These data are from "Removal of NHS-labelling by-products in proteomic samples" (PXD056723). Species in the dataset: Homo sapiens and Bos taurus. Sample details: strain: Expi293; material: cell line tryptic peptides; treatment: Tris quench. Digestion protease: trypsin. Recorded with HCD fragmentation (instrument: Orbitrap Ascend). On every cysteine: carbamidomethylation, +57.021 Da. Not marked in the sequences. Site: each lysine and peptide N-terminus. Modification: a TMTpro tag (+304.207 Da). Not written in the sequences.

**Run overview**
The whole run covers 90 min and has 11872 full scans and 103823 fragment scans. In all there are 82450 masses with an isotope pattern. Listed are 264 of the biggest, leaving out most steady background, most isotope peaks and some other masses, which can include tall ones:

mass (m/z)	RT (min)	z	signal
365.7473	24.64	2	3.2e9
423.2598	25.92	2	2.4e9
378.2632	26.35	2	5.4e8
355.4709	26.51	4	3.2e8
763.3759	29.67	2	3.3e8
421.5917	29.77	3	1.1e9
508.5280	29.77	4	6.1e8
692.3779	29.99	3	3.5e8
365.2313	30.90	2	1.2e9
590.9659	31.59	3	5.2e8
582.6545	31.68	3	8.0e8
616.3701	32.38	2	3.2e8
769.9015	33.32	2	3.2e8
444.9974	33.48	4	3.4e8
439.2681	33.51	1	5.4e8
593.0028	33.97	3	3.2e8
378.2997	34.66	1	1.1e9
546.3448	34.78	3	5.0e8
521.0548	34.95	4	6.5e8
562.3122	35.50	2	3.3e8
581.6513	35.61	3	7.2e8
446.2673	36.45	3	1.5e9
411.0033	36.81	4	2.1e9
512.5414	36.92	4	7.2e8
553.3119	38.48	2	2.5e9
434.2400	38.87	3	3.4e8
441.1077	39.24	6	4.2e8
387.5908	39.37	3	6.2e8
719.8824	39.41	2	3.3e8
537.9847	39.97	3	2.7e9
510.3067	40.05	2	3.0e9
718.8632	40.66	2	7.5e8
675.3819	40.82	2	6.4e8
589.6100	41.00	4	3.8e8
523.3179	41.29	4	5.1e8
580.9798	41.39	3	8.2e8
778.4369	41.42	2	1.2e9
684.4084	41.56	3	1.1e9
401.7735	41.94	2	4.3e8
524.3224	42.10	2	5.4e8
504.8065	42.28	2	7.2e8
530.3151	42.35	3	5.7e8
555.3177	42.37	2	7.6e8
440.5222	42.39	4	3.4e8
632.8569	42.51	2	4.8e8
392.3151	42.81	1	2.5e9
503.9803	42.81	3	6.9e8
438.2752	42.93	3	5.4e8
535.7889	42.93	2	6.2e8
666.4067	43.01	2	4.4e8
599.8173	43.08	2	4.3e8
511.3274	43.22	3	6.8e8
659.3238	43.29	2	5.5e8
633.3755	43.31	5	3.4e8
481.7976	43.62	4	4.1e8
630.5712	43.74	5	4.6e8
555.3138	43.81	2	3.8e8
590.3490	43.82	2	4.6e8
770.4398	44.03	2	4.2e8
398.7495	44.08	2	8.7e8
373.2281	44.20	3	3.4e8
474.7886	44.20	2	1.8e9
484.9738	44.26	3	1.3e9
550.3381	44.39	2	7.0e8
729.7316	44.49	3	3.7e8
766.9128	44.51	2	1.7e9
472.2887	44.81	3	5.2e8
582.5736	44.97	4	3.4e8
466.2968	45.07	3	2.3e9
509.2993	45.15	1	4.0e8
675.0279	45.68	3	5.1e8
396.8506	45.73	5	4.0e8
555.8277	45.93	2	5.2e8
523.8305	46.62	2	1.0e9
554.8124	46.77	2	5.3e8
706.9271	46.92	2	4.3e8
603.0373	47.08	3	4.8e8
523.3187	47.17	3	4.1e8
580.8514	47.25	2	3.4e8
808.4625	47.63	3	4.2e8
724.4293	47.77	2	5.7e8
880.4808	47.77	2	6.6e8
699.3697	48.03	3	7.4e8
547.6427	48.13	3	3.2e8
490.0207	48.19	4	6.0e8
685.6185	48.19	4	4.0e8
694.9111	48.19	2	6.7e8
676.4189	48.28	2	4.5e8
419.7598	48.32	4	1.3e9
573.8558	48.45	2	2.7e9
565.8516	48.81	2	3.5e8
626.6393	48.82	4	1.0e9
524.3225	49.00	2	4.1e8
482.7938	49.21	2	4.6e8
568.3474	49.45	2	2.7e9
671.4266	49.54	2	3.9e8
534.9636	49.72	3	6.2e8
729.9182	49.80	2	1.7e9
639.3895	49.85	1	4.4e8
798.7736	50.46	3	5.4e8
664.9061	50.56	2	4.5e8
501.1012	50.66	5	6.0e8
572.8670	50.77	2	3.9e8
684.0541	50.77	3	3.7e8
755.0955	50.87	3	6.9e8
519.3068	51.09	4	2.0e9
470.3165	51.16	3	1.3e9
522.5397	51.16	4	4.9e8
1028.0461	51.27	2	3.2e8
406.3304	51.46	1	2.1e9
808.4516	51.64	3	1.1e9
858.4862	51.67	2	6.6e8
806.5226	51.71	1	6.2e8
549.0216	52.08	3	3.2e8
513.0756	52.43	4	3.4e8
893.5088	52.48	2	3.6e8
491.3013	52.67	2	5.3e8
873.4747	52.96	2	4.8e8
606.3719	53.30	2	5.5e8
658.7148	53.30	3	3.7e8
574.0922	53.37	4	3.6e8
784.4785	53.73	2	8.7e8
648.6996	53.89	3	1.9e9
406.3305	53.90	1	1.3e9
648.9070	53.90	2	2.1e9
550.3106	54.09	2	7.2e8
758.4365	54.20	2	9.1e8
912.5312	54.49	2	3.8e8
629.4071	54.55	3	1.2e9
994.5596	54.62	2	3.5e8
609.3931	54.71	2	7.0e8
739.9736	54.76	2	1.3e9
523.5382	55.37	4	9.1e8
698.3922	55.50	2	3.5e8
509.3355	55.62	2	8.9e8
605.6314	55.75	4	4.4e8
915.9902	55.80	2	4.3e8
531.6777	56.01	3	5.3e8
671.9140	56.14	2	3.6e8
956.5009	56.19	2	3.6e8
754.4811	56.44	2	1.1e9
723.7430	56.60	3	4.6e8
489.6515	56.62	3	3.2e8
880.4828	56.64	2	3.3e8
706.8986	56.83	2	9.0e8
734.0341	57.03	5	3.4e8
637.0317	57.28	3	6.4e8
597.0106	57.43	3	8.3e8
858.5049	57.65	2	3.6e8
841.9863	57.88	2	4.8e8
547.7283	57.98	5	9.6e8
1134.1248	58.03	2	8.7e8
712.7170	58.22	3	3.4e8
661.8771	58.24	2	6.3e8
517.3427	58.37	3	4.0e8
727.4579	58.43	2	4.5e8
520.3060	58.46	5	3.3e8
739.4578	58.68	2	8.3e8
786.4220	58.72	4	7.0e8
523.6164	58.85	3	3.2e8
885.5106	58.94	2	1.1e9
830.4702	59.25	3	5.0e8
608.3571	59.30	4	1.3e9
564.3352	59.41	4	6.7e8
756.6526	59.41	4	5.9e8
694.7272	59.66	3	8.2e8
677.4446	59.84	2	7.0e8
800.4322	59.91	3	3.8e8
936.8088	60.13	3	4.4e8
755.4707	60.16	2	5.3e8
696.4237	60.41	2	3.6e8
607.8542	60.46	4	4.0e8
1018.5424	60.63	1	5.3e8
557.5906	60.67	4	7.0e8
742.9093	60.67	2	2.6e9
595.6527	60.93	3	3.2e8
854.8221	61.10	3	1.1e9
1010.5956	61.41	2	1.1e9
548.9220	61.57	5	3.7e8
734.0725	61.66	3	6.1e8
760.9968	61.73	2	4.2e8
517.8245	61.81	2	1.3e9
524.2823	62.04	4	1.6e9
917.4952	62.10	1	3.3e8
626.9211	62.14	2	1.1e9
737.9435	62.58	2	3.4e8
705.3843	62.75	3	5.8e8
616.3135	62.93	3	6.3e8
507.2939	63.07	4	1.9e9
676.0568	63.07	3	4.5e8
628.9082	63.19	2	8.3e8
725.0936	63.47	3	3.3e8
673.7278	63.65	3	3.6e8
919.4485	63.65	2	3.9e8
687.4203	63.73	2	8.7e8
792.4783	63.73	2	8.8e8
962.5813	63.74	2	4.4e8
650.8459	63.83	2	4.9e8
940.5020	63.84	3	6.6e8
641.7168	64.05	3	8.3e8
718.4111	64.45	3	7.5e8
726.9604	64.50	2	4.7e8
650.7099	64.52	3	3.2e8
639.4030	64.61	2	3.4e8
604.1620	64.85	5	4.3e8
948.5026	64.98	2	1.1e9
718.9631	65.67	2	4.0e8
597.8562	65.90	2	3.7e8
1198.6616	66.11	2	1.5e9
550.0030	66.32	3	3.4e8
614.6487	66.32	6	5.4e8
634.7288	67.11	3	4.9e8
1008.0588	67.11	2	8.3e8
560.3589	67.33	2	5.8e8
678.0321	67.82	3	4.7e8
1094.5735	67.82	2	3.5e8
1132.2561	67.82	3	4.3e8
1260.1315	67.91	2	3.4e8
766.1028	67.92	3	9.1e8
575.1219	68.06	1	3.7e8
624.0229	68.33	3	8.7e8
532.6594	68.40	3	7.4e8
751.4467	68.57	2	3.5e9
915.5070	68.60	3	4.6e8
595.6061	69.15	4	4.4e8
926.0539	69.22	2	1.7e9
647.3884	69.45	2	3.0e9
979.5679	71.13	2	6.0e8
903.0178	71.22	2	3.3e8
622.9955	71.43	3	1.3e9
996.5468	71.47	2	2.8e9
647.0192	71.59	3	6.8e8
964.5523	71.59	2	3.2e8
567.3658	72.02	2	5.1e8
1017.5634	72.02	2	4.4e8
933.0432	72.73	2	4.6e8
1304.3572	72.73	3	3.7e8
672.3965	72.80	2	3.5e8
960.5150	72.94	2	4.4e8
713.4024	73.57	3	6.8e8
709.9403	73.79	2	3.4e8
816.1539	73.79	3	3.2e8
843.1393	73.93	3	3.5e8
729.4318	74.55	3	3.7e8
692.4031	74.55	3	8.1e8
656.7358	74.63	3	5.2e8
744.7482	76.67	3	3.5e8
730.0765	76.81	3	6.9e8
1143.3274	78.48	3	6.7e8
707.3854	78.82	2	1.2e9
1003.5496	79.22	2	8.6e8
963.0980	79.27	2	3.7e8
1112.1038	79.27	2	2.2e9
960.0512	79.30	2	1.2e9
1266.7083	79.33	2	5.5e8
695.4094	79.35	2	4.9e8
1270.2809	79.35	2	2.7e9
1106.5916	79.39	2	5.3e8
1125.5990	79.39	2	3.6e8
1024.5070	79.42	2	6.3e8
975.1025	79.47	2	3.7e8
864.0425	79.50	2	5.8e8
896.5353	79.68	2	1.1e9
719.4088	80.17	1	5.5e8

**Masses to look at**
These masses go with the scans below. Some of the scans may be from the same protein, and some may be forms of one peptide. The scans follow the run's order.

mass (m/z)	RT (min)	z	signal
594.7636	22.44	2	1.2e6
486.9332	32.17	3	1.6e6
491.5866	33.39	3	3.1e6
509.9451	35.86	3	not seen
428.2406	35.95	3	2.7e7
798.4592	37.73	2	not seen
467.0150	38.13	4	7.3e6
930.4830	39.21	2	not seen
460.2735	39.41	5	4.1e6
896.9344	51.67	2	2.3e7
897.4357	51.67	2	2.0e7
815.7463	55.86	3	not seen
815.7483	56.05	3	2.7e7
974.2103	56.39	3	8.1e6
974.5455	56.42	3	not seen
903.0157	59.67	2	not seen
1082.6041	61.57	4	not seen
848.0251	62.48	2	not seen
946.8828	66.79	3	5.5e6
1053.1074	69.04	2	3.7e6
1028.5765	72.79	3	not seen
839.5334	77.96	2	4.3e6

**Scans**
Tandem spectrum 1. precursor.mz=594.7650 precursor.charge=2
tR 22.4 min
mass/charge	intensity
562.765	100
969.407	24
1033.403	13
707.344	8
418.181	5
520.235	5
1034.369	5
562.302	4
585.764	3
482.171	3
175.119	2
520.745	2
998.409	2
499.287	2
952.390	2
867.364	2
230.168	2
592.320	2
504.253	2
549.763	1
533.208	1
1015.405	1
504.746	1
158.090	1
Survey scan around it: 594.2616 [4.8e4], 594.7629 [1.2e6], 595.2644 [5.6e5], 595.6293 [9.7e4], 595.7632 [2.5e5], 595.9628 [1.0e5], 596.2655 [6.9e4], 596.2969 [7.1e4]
Peak annotations:
| m/z | ion |
|---|---|
| 175.119 | y1 +R |
| 592.320 | b3 +SAE |
| 707.344 | b4 +D |
| 158.090 | y1-17 |
| 585.764 | prec-18^2 |
Suggested sequence: SAEDCM(+15.99)R
Probability correct: 90%
Protein: Pancreatic trypsin inhibitor (P00974, Bos taurus)

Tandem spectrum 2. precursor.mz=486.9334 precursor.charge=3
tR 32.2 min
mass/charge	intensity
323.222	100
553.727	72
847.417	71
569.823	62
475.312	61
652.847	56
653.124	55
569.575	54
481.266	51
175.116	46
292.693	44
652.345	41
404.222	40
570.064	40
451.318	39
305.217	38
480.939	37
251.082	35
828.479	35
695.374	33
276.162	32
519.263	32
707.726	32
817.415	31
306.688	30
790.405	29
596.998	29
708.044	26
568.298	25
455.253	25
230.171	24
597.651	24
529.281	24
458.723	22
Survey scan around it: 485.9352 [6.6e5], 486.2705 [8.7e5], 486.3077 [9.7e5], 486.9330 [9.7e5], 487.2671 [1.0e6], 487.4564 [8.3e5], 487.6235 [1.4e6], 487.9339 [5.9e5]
Peak annotations:
| m/z | ion |
|---|---|
| 175.116 | y1 +R |
| 404.222 | y4 +SAA |
| 790.405 | y8 |
| 847.417 | y9 +G |
| 475.312 | b2 +IG |
| 306.688 | b3^2 +H |
| 480.939 | prec-18^3 |
| 481.266 | prec-17^3 |
Suggested sequence: IGHGGTLDSAAR
Probability correct: 90%
Protein: Pseudouridylate synthase TRUB1 (TRUB1, Q8WWH5)

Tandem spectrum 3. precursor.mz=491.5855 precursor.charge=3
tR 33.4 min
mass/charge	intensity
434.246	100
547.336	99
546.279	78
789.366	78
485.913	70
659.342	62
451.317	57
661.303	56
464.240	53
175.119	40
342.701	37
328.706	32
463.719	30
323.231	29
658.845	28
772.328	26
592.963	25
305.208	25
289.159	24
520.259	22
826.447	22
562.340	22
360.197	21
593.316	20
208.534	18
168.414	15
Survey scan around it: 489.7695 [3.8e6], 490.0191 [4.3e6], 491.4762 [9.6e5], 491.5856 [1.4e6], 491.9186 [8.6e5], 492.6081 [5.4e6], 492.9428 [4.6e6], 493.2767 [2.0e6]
Peak annotations:
| m/z | ion |
|---|---|
| 175.119 | y1 +R |
| 289.159 | y2 +N |
| 360.197 | y3 +A |
| 546.279 | y4 +W |
| 661.303 | y5 +D |
| 789.366 | y6 +Q |
| 463.719 | y7^2 +H |
| 520.259 | y8^2 +I |
| 547.336 | b2 +EI |
| 342.701 | b3^2 +H |
| 464.240 | b5^2 +QD |
| 772.328 | y6-17 |
| 485.913 | prec-17^3 |
Suggested sequence: EIHQDWANR
Probability correct: 99%
Protein: Protein BRICK1 (BRK1, Q8WUW1)

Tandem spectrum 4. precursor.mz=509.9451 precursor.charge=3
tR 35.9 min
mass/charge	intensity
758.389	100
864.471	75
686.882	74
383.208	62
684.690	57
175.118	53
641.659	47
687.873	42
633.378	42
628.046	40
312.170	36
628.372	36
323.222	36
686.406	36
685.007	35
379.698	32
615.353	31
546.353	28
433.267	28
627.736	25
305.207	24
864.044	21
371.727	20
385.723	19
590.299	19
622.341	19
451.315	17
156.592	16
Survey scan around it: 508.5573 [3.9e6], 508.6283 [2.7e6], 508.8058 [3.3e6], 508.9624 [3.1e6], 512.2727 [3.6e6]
Peak annotations:
| m/z | ion |
|---|---|
| 175.118 | y1 +R |
| 590.299 | y5 |
| 758.389 | y7 +PA |
| 379.698 | y7^2 |
| 433.267 | b1 +Q |
| 546.353 | b2 +L |
| 633.378 | b3 +S |
| 385.723 | b4^2 +H |
Suggested sequence: QLSHPANFGPR
Probability correct: 99%
Protein: Small ribosomal subunit protein mS25 (MRPS25, P82663)

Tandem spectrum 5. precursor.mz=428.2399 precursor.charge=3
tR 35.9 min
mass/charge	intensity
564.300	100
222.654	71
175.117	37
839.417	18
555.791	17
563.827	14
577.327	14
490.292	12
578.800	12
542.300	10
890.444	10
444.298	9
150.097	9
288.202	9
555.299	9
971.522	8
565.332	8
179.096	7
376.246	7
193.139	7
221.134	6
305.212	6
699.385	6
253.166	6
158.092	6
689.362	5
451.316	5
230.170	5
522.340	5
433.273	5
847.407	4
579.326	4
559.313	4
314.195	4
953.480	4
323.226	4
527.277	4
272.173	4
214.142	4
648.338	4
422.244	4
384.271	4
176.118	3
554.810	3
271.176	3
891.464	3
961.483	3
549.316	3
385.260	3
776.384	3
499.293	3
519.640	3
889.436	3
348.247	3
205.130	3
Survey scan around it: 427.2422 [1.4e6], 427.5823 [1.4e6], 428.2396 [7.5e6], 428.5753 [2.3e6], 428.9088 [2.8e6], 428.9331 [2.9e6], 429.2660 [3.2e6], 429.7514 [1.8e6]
Peak annotations:
| m/z | ion |
|---|---|
| 175.117 | y1 +R |
| 444.298 | y3 +LR |
| 222.654 | y3^2 |
| 376.246 | b1 +A |
| 433.273 | b2 +G |
| 490.292 | b3 +G |
| 577.327 | b4 +S |
| 839.417 | b6 +FD |
| 554.810 | b8^2 +LR |
| 158.092 | y1-17 |
| 314.195 | y2-17 |
| 214.142 | y3-17^2 |
| 542.300 | y4-17 |
| 689.362 | y5-17 |
| 890.444 | y8-17 |
| 559.313 | b4-18 |
| 422.244 | prec-18^3 |
| 305.212 | intact tag |
Suggested sequence: AGGSFDLRR
Probability correct: 99%
Protein: Synaptogyrin-2 (SYNGR2, O43760)

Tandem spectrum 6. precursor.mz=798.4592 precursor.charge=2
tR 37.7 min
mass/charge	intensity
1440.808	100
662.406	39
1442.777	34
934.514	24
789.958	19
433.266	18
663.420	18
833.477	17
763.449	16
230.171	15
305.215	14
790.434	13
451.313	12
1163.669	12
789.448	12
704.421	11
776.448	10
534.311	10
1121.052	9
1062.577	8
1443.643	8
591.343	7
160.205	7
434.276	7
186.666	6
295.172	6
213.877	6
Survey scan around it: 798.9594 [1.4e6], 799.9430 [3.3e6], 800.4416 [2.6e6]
Peak annotations:
| m/z | ion |
|---|---|
| 451.313 | y1 +K |
| 662.406 | y3 +PN |
| 763.449 | y4 +T |
| 1163.669 | y8 |
| 433.266 | b1 +Q |
| 534.311 | b2 +T |
| 591.343 | b3 +G |
| 704.421 | b4 +I |
| 833.477 | b5 +E |
| 934.514 | b6 +T |
| 789.448 | prec-18^2 |
| 789.958 | prec-17^2 |
Suggested sequence: QTGIETPNK
Probability correct: 99%
Protein: Nuclear pore complex protein Nup153 (NUP153, P49790)

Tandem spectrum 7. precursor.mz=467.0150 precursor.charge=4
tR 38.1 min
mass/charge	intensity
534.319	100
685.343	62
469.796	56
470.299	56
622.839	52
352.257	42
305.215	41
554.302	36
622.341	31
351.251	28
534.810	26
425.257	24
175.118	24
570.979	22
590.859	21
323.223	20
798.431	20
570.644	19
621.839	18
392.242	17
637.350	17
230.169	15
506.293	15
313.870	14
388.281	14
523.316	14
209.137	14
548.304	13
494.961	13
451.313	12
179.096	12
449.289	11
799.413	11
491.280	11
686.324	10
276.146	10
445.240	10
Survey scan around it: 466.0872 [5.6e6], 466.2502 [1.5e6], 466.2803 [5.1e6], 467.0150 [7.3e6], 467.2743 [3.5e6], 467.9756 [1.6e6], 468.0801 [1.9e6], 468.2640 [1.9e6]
Peak annotations:
| m/z | ion |
|---|---|
| 175.118 | y1 +R |
| 425.257 | y3 +HI |
| 554.302 | y4 +E |
| 685.343 | y5 +M |
| 798.431 | y6 +I |
| 392.242 | b1 +S |
| 506.293 | b2 +N |
| 469.796 | b3^2 +K |
| 534.319 | b4^2 +E |
| 590.859 | b5^2 +I |
| 305.215 | intact tag |
| 470.299 | b3^2 M+1 |
Suggested sequence: SNKEIMEHIR
Probability correct: 99%
Protein: Small ribosomal subunit protein mS25 (MRPS25, P82663)

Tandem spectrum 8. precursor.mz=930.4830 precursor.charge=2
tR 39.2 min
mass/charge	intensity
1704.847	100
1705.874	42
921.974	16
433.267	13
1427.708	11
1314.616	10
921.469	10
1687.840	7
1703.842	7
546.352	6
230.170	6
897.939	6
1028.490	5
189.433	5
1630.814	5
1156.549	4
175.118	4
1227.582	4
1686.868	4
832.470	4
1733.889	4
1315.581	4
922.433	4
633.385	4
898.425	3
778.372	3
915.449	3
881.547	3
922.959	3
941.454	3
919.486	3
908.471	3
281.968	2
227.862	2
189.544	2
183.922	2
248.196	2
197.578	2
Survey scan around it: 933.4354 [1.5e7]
Peak annotations:
| m/z | ion |
|---|---|
| 175.118 | y1 +R |
| 941.454 | y9 |
| 1028.490 | y10 +S |
| 1156.549 | y11 +Q |
| 1227.582 | y12 +A |
| 1314.616 | y13 +S |
| 1427.708 | y14 +L |
| 433.267 | b1 +Q |
| 546.352 | b2 +L |
| 633.385 | b3 +S |
| 832.470 | b5 +AQ |
| 921.469 | prec-18^2 |
| 921.974 | prec-17^2 |
Suggested sequence: QLSAQSYGVTSSTAR
Probability correct: 99%
Protein: Nuclear pore complex protein Nup153 (NUP153, P49790)

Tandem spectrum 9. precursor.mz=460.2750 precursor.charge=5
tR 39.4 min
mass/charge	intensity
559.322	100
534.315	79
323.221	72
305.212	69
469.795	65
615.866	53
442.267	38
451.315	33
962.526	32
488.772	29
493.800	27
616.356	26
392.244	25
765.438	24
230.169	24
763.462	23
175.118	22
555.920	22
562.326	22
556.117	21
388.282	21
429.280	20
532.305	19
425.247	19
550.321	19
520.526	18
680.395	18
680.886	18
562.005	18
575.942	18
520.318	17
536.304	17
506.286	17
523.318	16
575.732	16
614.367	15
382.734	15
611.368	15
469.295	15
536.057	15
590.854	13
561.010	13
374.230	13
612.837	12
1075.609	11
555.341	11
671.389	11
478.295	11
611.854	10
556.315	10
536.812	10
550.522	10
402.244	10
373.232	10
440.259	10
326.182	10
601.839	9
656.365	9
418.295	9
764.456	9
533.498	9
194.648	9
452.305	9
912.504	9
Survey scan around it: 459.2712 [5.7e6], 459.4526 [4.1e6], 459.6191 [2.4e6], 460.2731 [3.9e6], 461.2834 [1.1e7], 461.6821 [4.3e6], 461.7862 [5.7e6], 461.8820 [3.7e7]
Relative to scan 7, this peptide measures about 432.31 Da heavier. Shared peaks include scan 7's b1, b2, b3^2, b4^2 and b5^2.
Peak annotations:
| m/z | ion |
|---|---|
| 451.315 | y1 +K |
| 429.280 | y4^2 +HIR |
| 493.800 | y5^2 +E |
| 559.322 | y6^2 +M |
| 615.866 | y7^2 +I |
| 680.395 | y8^2 +E |
| 392.244 | b1 +S |
| 506.286 | b2 +N |
| 469.795 | b3^2 +K |
| 534.315 | b4^2 +E |
| 590.854 | b5^2 +I |
| 656.365 | b6^2 +M |
| 616.356 | b10^3 |
| 550.321 | y6-18^2 |
| 671.389 | y8-18^2 |
| 478.295 | a2 |
| 305.212 | intact tag |
Suggested sequence: SNKEIMEHIRK
Probability correct: 99%
Protein: Small ribosomal subunit protein mS25 (MRPS25, P82663)

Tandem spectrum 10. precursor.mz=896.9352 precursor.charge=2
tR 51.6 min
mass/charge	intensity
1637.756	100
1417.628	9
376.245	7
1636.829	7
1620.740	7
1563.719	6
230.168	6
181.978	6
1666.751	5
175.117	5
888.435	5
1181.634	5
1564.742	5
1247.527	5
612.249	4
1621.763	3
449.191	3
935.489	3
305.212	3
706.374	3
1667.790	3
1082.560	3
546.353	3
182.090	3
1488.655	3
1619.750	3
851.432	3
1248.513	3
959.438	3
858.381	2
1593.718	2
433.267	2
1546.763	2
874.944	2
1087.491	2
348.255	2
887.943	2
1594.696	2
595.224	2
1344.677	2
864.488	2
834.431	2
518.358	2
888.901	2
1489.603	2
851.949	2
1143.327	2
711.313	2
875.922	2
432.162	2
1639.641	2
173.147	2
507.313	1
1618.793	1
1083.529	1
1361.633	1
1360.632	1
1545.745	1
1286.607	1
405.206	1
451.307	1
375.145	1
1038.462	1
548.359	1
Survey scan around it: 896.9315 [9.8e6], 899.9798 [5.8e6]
Peak annotations:
| m/z | ion |
|---|---|
| 175.117 | y1 +R |
| 449.191 | y4 +GGC |
| 612.249 | y5 +Y |
| 711.313 | y6 +V |
| 858.381 | y7 +F |
| 959.438 | y8 +T |
| 1087.491 | y9 +Q |
| 1247.527 | y10 +C |
| 1360.632 | y11 +L |
| 1417.628 | y12 +G |
| 376.245 | b1 +A |
| 433.267 | b2 +G |
| 546.353 | b3 +L |
| 706.374 | b4 +C |
| 834.431 | b5 +Q |
| 935.489 | b6 +T |
| 1082.560 | b7 +F |
| 1181.634 | b8 +V |
| 1344.677 | b9 +Y |
| 1618.793 | b12 +GGC |
| 375.145 | y3-17 |
| 432.162 | y4-17 |
| 595.224 | y5-17 |
| 348.255 | a1 |
| 518.358 | a3 |
| 887.943 | prec-18^2 |
| 888.435 | prec-17^2 |
| 305.212 | intact tag |
| 1361.633 | y11 M+1 |
Suggested sequence: AGLCQTFVYGGCR
Probability correct: 99%
Protein: Pancreatic trypsin inhibitor (P00974, Bos taurus)

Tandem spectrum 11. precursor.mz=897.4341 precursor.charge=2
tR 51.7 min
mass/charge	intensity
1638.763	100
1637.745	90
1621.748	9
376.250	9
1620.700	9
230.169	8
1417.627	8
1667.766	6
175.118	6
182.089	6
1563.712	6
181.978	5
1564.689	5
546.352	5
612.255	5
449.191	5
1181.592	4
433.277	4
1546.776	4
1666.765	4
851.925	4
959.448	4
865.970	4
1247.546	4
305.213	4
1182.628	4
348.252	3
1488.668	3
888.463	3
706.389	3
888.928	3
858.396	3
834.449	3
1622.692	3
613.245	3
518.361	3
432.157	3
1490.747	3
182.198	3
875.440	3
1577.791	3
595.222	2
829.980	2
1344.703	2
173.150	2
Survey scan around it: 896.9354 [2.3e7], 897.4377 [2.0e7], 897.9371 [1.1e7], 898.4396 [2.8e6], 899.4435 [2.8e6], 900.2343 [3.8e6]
Peak annotations:
| m/z | ion |
|---|---|
| 175.118 | y1 +R |
| 449.191 | y4 +GGC |
| 612.255 | y5 +Y |
| 858.396 | y7 +FV |
| 959.448 | y8 +T |
| 1247.546 | y10 +CQ |
| 1417.627 | y12 +GL |
| 376.250 | b1 +A |
| 433.277 | b2 +G |
| 546.352 | b3 +L |
| 706.389 | b4 +C |
| 834.449 | b5 +Q |
| 1344.703 | b9 |
| 595.222 | y5-17 |
| 348.252 | a1 |
| 518.361 | a3 |
| 305.213 | intact tag |
Suggested sequence: AGLCQTFVYGGCR at M+1
Probability correct: 99%
Protein: Pancreatic trypsin inhibitor (P00974, Bos taurus)

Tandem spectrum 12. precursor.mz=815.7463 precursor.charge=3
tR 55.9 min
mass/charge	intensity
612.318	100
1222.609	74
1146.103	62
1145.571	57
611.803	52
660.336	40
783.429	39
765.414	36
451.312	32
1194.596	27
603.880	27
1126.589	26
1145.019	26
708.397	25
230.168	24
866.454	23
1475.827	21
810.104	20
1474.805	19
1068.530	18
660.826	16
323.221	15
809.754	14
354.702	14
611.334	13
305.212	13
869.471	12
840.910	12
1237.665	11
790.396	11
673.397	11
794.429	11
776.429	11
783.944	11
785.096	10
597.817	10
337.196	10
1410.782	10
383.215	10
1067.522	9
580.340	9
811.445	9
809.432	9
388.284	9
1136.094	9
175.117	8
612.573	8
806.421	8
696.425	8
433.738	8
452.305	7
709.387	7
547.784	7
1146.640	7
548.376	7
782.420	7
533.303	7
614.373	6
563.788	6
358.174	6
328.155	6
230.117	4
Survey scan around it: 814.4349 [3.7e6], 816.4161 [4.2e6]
Peak annotations:
| m/z | ion |
|---|---|
| 451.312 | y1 +K |
| 611.334 | y2 +C |
| 708.397 | y3 +P |
| 354.702 | y3^2 |
| 765.414 | y4 +G |
| 383.215 | y4^2 |
| 866.454 | y5 +T |
| 433.738 | y5^2 |
| 1126.589 | y7 +PY |
| 563.788 | y7^2 |
| 612.318 | y8^2 +P |
| 673.397 | b3 +RPD |
| 337.196 | b3^2 |
| 1222.609 | b7 |
| 611.803 | b7^2 |
| 660.336 | b8^2 +P |
| 790.396 | b10^2 +PY |
| 840.910 | b11^2 +T |
| 809.754 | prec-18^3 |
| 358.174 | PPY internal |
| 305.212 | intact tag |
Suggested sequence: RPDFCLEPPYTGPCK
Probability correct: 99%
Protein: Pancreatic trypsin inhibitor (P00974, Bos taurus)

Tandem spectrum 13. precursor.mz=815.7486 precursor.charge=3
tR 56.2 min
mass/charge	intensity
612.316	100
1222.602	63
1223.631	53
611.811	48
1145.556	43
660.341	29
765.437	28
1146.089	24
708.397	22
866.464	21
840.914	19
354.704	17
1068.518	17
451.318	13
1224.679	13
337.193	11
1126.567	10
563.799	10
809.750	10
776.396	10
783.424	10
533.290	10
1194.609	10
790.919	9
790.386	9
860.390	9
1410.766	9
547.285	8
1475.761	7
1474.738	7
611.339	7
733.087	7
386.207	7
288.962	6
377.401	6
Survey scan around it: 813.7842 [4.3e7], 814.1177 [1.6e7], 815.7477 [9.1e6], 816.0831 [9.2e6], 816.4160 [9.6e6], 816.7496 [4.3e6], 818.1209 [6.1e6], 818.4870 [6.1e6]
The same precursor as scan 12 and at about the same time. Shared peaks include scan 12's y1, y2, y3, y3^2, y5, y7, y7^2 and y8^2.
Peak annotations:
| m/z | ion |
|---|---|
| 451.318 | y1 +K |
| 611.339 | y2 +C |
| 708.397 | y3 +P |
| 354.704 | y3^2 |
| 765.437 | y4 +G |
| 866.464 | y5 +T |
| 1126.567 | y7 +PY |
| 563.799 | y7^2 |
| 1223.631 | y8 +P |
| 612.316 | y8^2 |
| 337.193 | b3^2 +RPD |
| 547.285 | b6^2 +FCL |
| 1222.602 | b7 +E |
| 611.811 | b7^2 |
| 660.341 | b8^2 +P |
| 790.386 | b10^2 +PY |
| 840.914 | b11^2 +T |
| 1194.609 | a7 |
| 809.750 | prec-18^3 |
Suggested sequence: RPDFCLEPPYTGPCK
Probability correct: 99%
Protein: Pancreatic trypsin inhibitor (P00974, Bos taurus)

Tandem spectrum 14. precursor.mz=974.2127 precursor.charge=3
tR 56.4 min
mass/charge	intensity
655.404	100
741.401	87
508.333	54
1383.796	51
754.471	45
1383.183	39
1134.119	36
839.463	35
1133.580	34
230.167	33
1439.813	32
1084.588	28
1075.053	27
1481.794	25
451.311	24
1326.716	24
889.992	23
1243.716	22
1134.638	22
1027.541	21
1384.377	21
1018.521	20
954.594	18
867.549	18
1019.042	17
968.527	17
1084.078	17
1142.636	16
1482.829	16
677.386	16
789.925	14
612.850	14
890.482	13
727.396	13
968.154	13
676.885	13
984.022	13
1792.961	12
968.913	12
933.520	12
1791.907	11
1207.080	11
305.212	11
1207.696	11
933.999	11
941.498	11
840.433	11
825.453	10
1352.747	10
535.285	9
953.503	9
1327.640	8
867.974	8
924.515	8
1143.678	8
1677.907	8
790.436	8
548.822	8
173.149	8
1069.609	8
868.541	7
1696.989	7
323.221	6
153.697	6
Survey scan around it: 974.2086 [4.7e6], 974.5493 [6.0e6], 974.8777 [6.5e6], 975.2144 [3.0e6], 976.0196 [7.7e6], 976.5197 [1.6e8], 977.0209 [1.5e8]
Peak annotations:
| m/z | ion |
|---|---|
| 451.311 | y1 +K |
| 508.333 | y2 +G |
| 655.404 | y3 +F |
| 754.471 | y4 +V |
| 867.549 | y5 +L |
| 954.594 | y6 +S |
| 1243.716 | y9 +TST |
| 1439.813 | y11 +PV |
| 548.822 | b4^2 |
| 612.850 | b5^2 +Q |
| 1352.747 | b6 +Q |
| 676.885 | b6^2 |
| 1481.794 | b7 +E |
| 741.401 | b7^2 |
| 789.925 | b8^2 +P |
| 1677.907 | b9 +V |
| 839.463 | b9^2 |
| 889.992 | b10^2 +T |
| 984.022 | b12^2 +ST |
| 1027.541 | b13^2 +S |
| 1084.078 | b14^2 +L |
| 1018.521 | b13-18^2 |
| 1019.042 | b13-17^2 |
| 968.527 | prec-17^3 |
| 305.212 | intact tag |
| 677.386 | b6^2 M+1 |
| 1084.588 | b14^2 M+1 |
Suggested sequence: TEEKQQEPVTSTSLVFGK
Probability correct: 99%
Protein: Nuclear pore complex protein Nup153 (NUP153, P49790)

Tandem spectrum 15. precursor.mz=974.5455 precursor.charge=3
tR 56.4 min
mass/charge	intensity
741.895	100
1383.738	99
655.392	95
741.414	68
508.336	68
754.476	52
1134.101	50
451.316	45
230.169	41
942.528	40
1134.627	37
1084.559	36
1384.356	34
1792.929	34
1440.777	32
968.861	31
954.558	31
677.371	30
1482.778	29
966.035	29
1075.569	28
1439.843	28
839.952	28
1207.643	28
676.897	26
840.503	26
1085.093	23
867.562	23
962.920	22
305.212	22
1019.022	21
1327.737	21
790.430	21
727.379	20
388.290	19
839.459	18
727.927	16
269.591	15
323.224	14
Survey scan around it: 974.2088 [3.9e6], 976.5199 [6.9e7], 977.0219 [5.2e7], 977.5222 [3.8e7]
Peak annotations:
| m/z | ion |
|---|---|
| 451.316 | y1 +K |
| 508.336 | y2 +G |
| 655.392 | y3 +F |
| 754.476 | y4 +V |
| 867.562 | y5 +L |
| 1439.843 | y11 |
| 839.459 | y17^3 |
| 677.371 | b6^2 |
| 1482.778 | b7 +E |
| 741.895 | b7^2 |
| 790.430 | b8^2 +P |
| 839.952 | b9^2 +V |
| 1084.559 | b14^2 |
| 1134.101 | b15^2 +V |
| 1207.643 | b16^2 +F |
| 1019.022 | b13-18^2 |
| 1075.569 | b14-18^2 |
| 968.861 | prec-17^3 |
| 305.212 | intact tag |
Suggested sequence: TEEKQ(+0.98)QEPVTSTSLVFGK
Probability correct: 45%
Alternatives: TEEKQQ(+0.98)EPVTSTSLVFGK, 40%
Protein: Nuclear pore complex protein Nup153 (NUP153, P49790)

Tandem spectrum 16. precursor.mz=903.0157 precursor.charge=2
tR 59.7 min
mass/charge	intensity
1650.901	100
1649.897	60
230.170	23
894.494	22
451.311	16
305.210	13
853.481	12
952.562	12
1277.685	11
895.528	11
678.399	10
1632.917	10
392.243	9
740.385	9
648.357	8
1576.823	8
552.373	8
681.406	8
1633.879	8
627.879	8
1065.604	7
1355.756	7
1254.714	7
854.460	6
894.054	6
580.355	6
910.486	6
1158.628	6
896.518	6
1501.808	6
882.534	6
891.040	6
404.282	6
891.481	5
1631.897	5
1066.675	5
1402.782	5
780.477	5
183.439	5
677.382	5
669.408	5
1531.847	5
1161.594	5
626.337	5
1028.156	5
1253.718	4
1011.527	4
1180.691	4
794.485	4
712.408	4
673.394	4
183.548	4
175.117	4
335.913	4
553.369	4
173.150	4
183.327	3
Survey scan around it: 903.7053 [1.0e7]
Peak annotations:
| m/z | ion |
|---|---|
| 451.311 | y1 +K |
| 552.373 | y2 +T |
| 681.406 | y3 +E |
| 794.485 | y4 +I |
| 895.528 | y5 +T |
| 952.562 | y6 +G |
| 392.243 | b1 +S |
| 626.337 | b3 +SF |
| 740.385 | b4 +N |
| 853.481 | b5 +L |
| 910.486 | b6 +G |
| 1011.527 | b7 +T |
| 894.494 | prec-17^2 |
| 305.210 | intact tag |
Suggested sequence: SSFNLGTIETK
Probability correct: 99%
Protein: Nuclear pore complex protein Nup153 (NUP153, P49790)

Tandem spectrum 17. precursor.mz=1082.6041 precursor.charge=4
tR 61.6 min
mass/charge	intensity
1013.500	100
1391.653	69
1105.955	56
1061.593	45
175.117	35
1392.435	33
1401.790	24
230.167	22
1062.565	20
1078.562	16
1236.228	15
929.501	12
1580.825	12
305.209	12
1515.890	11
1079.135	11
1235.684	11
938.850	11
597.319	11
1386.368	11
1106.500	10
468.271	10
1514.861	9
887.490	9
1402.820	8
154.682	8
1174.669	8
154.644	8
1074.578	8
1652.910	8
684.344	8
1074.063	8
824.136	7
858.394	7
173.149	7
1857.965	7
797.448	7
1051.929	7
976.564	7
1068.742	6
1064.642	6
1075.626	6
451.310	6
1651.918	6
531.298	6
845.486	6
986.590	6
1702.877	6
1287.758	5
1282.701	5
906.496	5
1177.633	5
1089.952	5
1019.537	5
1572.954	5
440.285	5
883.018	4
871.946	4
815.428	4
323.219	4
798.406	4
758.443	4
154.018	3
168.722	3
Peak annotations: none
Suggested sequence: no confident match

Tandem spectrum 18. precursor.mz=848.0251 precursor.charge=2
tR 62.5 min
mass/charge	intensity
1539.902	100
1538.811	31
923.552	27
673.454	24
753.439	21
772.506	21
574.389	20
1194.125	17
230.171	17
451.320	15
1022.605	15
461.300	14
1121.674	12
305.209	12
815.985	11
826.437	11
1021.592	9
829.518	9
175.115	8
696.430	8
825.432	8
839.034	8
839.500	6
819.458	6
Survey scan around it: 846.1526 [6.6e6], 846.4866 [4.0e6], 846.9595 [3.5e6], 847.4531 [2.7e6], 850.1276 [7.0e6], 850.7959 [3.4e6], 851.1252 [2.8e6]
Peak annotations:
| m/z | ion |
|---|---|
| 451.320 | y1 +K |
| 696.430 | y4 +SGT |
| 753.439 | y5 +G |
| 923.552 | y7 +GI |
| 1022.605 | y8 +V |
| 1121.674 | y9 +V |
| 461.300 | b2 +GV |
| 574.389 | b3 +L |
| 673.454 | b4 +V |
| 839.034 | prec-18^2 |
Suggested sequence: GVLVVGIGSGTK
Probability correct: 99%
Protein: Pseudouridylate synthase TRUB1 (TRUB1, Q8WWH5)

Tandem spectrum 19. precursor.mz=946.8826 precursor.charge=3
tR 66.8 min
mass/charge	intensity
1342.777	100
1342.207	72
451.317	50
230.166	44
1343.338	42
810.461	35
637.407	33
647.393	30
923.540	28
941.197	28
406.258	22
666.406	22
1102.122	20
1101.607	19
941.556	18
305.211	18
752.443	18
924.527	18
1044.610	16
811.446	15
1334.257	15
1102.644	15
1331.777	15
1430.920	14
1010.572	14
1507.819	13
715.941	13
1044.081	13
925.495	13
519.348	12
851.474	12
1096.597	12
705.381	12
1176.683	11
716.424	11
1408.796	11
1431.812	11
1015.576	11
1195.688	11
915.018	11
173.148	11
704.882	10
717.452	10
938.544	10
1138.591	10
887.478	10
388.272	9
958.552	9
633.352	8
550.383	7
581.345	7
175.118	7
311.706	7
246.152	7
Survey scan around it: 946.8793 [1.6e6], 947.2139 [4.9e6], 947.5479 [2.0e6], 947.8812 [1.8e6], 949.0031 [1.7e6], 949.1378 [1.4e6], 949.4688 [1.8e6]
Peak annotations:
| m/z | ion |
|---|---|
| 451.317 | y1 +K |
| 550.383 | y2 +V |
| 637.407 | y3 +S |
| 752.443 | y4 +D |
| 666.406 | y6^2 +FK |
| 715.941 | y7^2 +V |
| 915.018 | y11^2 |
| 958.552 | y12^2 +S |
| 406.258 | b1 +T |
| 519.348 | b2 +L |
| 647.393 | b3 +Q |
| 810.461 | b4 +Y |
| 923.540 | b5 +L |
| 1010.572 | b6 +S |
| 1507.819 | b11 |
| 1044.081 | b13^2 +FK |
| 1101.607 | b14^2 +D |
| 941.197 | prec-17^3 |
| 305.211 | intact tag |
Suggested sequence: TLQYLSQGNVVFKDSVK
Probability correct: 99%
Protein: Small ribosomal subunit protein mS25 (MRPS25, P82663)

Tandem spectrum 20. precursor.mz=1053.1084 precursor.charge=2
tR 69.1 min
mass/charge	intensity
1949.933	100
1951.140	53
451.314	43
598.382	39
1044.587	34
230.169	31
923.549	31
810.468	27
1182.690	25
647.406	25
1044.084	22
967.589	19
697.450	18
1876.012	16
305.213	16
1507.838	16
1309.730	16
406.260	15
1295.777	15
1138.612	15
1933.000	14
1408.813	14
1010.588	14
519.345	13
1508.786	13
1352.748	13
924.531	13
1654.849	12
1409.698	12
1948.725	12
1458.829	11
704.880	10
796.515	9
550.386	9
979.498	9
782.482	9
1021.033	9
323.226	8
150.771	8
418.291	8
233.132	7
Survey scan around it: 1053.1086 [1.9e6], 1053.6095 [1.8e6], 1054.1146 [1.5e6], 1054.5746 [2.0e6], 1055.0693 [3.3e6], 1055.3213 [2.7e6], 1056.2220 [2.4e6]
Relative to scan 19, this peptide measures about 733.42 Da lighter. The peaks in common include scan 19's b1, b2, b3, b4, b5, b6, b11 and y1.
Peak annotations:
| m/z | ion |
|---|---|
| 451.314 | y1 +K |
| 598.382 | y2 +F |
| 697.450 | y3 +V |
| 796.515 | y4 +V |
| 967.589 | y6 +GN |
| 1182.690 | y8 +SQ |
| 1295.777 | y9 +L |
| 1458.829 | y10 +Y |
| 406.260 | b1 +T |
| 519.345 | b2 +L |
| 647.406 | b3 +Q |
| 810.468 | b4 +Y |
| 923.549 | b5 +L |
| 1010.588 | b6 +S |
| 1309.730 | b9 +QGN |
| 1507.838 | b11 +VV |
| 1044.587 | prec-17^2 |
| 305.213 | intact tag |
Suggested sequence: TLQYLSQGNVVFK
Probability correct: 99%
Protein: Small ribosomal subunit protein mS25 (MRPS25, P82663)

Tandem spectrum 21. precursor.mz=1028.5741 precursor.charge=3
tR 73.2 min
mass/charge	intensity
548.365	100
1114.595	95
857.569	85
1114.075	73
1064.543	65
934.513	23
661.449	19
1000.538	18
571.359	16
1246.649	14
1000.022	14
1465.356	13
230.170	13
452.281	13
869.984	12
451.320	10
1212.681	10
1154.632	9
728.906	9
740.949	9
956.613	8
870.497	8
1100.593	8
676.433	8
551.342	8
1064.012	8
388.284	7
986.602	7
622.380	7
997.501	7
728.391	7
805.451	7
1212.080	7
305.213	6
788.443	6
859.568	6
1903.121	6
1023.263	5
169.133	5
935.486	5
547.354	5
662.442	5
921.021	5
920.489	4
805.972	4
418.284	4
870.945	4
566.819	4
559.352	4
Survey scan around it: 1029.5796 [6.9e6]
Peak annotations:
| m/z | ion |
|---|---|
| 451.320 | y1 +K |
| 548.365 | y2 +P |
| 661.449 | y3 +L |
| 857.569 | y5 +PV |
| 452.281 | b1 +F |
| 551.342 | b2 +V |
| 622.380 | b3 +A |
| 571.359 | b5^2 +SK |
| 676.433 | b7^2 +PL |
| 740.949 | b8^2 +E |
| 805.451 | b9^2 +E |
| 869.984 | b10^2 +E |
| 934.513 | b11^2 +E |
| 1000.022 | b12^2 +M |
| 1064.543 | b13^2 +E |
| 1114.075 | b14^2 +V |
| 728.906 | y10-18^2 |
| 305.213 | intact tag |
Suggested sequence: FVASKPLEEEEMEVPVLPK
Probability correct: 99%
Protein: Nuclear pore complex protein Nup153 (NUP153, P49790)

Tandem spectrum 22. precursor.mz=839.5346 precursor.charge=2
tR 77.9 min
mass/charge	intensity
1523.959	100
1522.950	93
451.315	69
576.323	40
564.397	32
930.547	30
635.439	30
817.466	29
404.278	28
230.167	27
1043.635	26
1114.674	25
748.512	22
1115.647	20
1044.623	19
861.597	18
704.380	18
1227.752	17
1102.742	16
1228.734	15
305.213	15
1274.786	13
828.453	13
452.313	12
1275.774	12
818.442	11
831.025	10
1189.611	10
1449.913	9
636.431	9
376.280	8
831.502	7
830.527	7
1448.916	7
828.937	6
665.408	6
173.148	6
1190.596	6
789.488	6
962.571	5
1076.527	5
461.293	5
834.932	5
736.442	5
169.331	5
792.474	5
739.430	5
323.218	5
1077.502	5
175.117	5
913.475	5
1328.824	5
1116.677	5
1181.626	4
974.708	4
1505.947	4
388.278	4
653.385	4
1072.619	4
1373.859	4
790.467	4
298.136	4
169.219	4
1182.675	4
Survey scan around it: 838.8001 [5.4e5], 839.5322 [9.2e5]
Peak annotations:
| m/z | ion |
|---|---|
| 451.315 | y1 +K |
| 564.397 | y2 +I |
| 635.439 | y3 +A |
| 748.512 | y4 +L |
| 861.597 | y5 +L |
| 1102.742 | y7 +QI |
| 1274.786 | y9 +GD |
| 404.278 | b1 +V |
| 461.293 | b2 +G |
| 576.323 | b3 +D |
| 704.380 | b4 +Q |
| 817.466 | b5 +I |
| 930.547 | b6 +L |
| 1043.635 | b7 +L |
| 1114.674 | b8 +A |
| 1227.752 | b9 +I |
| 376.280 | a1 |
| 830.527 | prec-18^2 |
| 831.025 | prec-17^2 |
| 305.213 | intact tag |
Suggested sequence: VGDQILLAIK
Probability correct: 99%
Protein: Large ribosomal subunit protein uL14m (MRPL14, Q6P1L8)

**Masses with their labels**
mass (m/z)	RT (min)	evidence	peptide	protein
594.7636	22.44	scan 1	SAEDCM(+15.99)R	Pancreatic trypsin inhibitor (P00974)
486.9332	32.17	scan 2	IGHGGTLDSAAR	TRUB1
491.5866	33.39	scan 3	EIHQDWANR	BRK1
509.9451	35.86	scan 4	QLSHPANFGPR	MRPS25
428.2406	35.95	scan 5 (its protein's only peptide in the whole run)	AGGSFDLRR	SYNGR2 (rests on one peptide)
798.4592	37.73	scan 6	QTGIETPNK	NUP153
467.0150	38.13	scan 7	SNKEIMEHIR	MRPS25
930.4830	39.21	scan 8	QLSAQSYGVTSSTAR	NUP153
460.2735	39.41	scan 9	SNKEIMEHIRK	MRPS25
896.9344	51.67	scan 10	AGLCQTFVYGGCR	Pancreatic trypsin inhibitor (P00974)
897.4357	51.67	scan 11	AGLCQTFVYGGCR at M+1	Pancreatic trypsin inhibitor (P00974)
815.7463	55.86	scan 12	RPDFCLEPPYTGPCK	Pancreatic trypsin inhibitor (P00974)
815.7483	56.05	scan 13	RPDFCLEPPYTGPCK	Pancreatic trypsin inhibitor (P00974)
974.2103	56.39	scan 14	TEEKQQEPVTSTSLVFGK	NUP153
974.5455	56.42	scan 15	TEEKQ(+0.98)QEPVTSTSLVFGK (site uncertain)	NUP153
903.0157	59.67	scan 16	SSFNLGTIETK	NUP153
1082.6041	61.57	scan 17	not assigned	-
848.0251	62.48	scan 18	GVLVVGIGSGTK	TRUB1
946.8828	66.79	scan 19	TLQYLSQGNVVFKDSVK	MRPS25
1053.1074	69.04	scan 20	TLQYLSQGNVVFK	MRPS25
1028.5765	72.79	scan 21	FVASKPLEEEEMEVPVLPK	NUP153
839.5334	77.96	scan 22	VGDQILLAIK	MRPL14

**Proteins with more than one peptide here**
- Scans 1, 10, 11, 12 and 13: 3 peptides of Pancreatic trypsin inhibitor (P00974, Bos taurus). These scans cover residues 36-50, 62-74 and 82-88 of its 100 residues.
- Scans 2 and 18: 2 peptides of Pseudouridylate synthase TRUB1 (TRUB1, Q8WWH5). These scans cover residues 114-137 of its 349 residues.
- Scans 4, 7, 9, 19 and 20: 5 peptides of Small ribosomal subunit protein mS25 (MRPS25, P82663). These scans cover residues 12-28, 94-104 and 122-132 of its 173 residues.
- Scans 6, 8, 14, 15, 16 and 21: 5 peptides of Nuclear pore complex protein Nup153 (NUP153, P49790). These scans cover residues 295-309, 456-474, 694-702, 1046-1056 and 1103-1120 of its 1475 residues.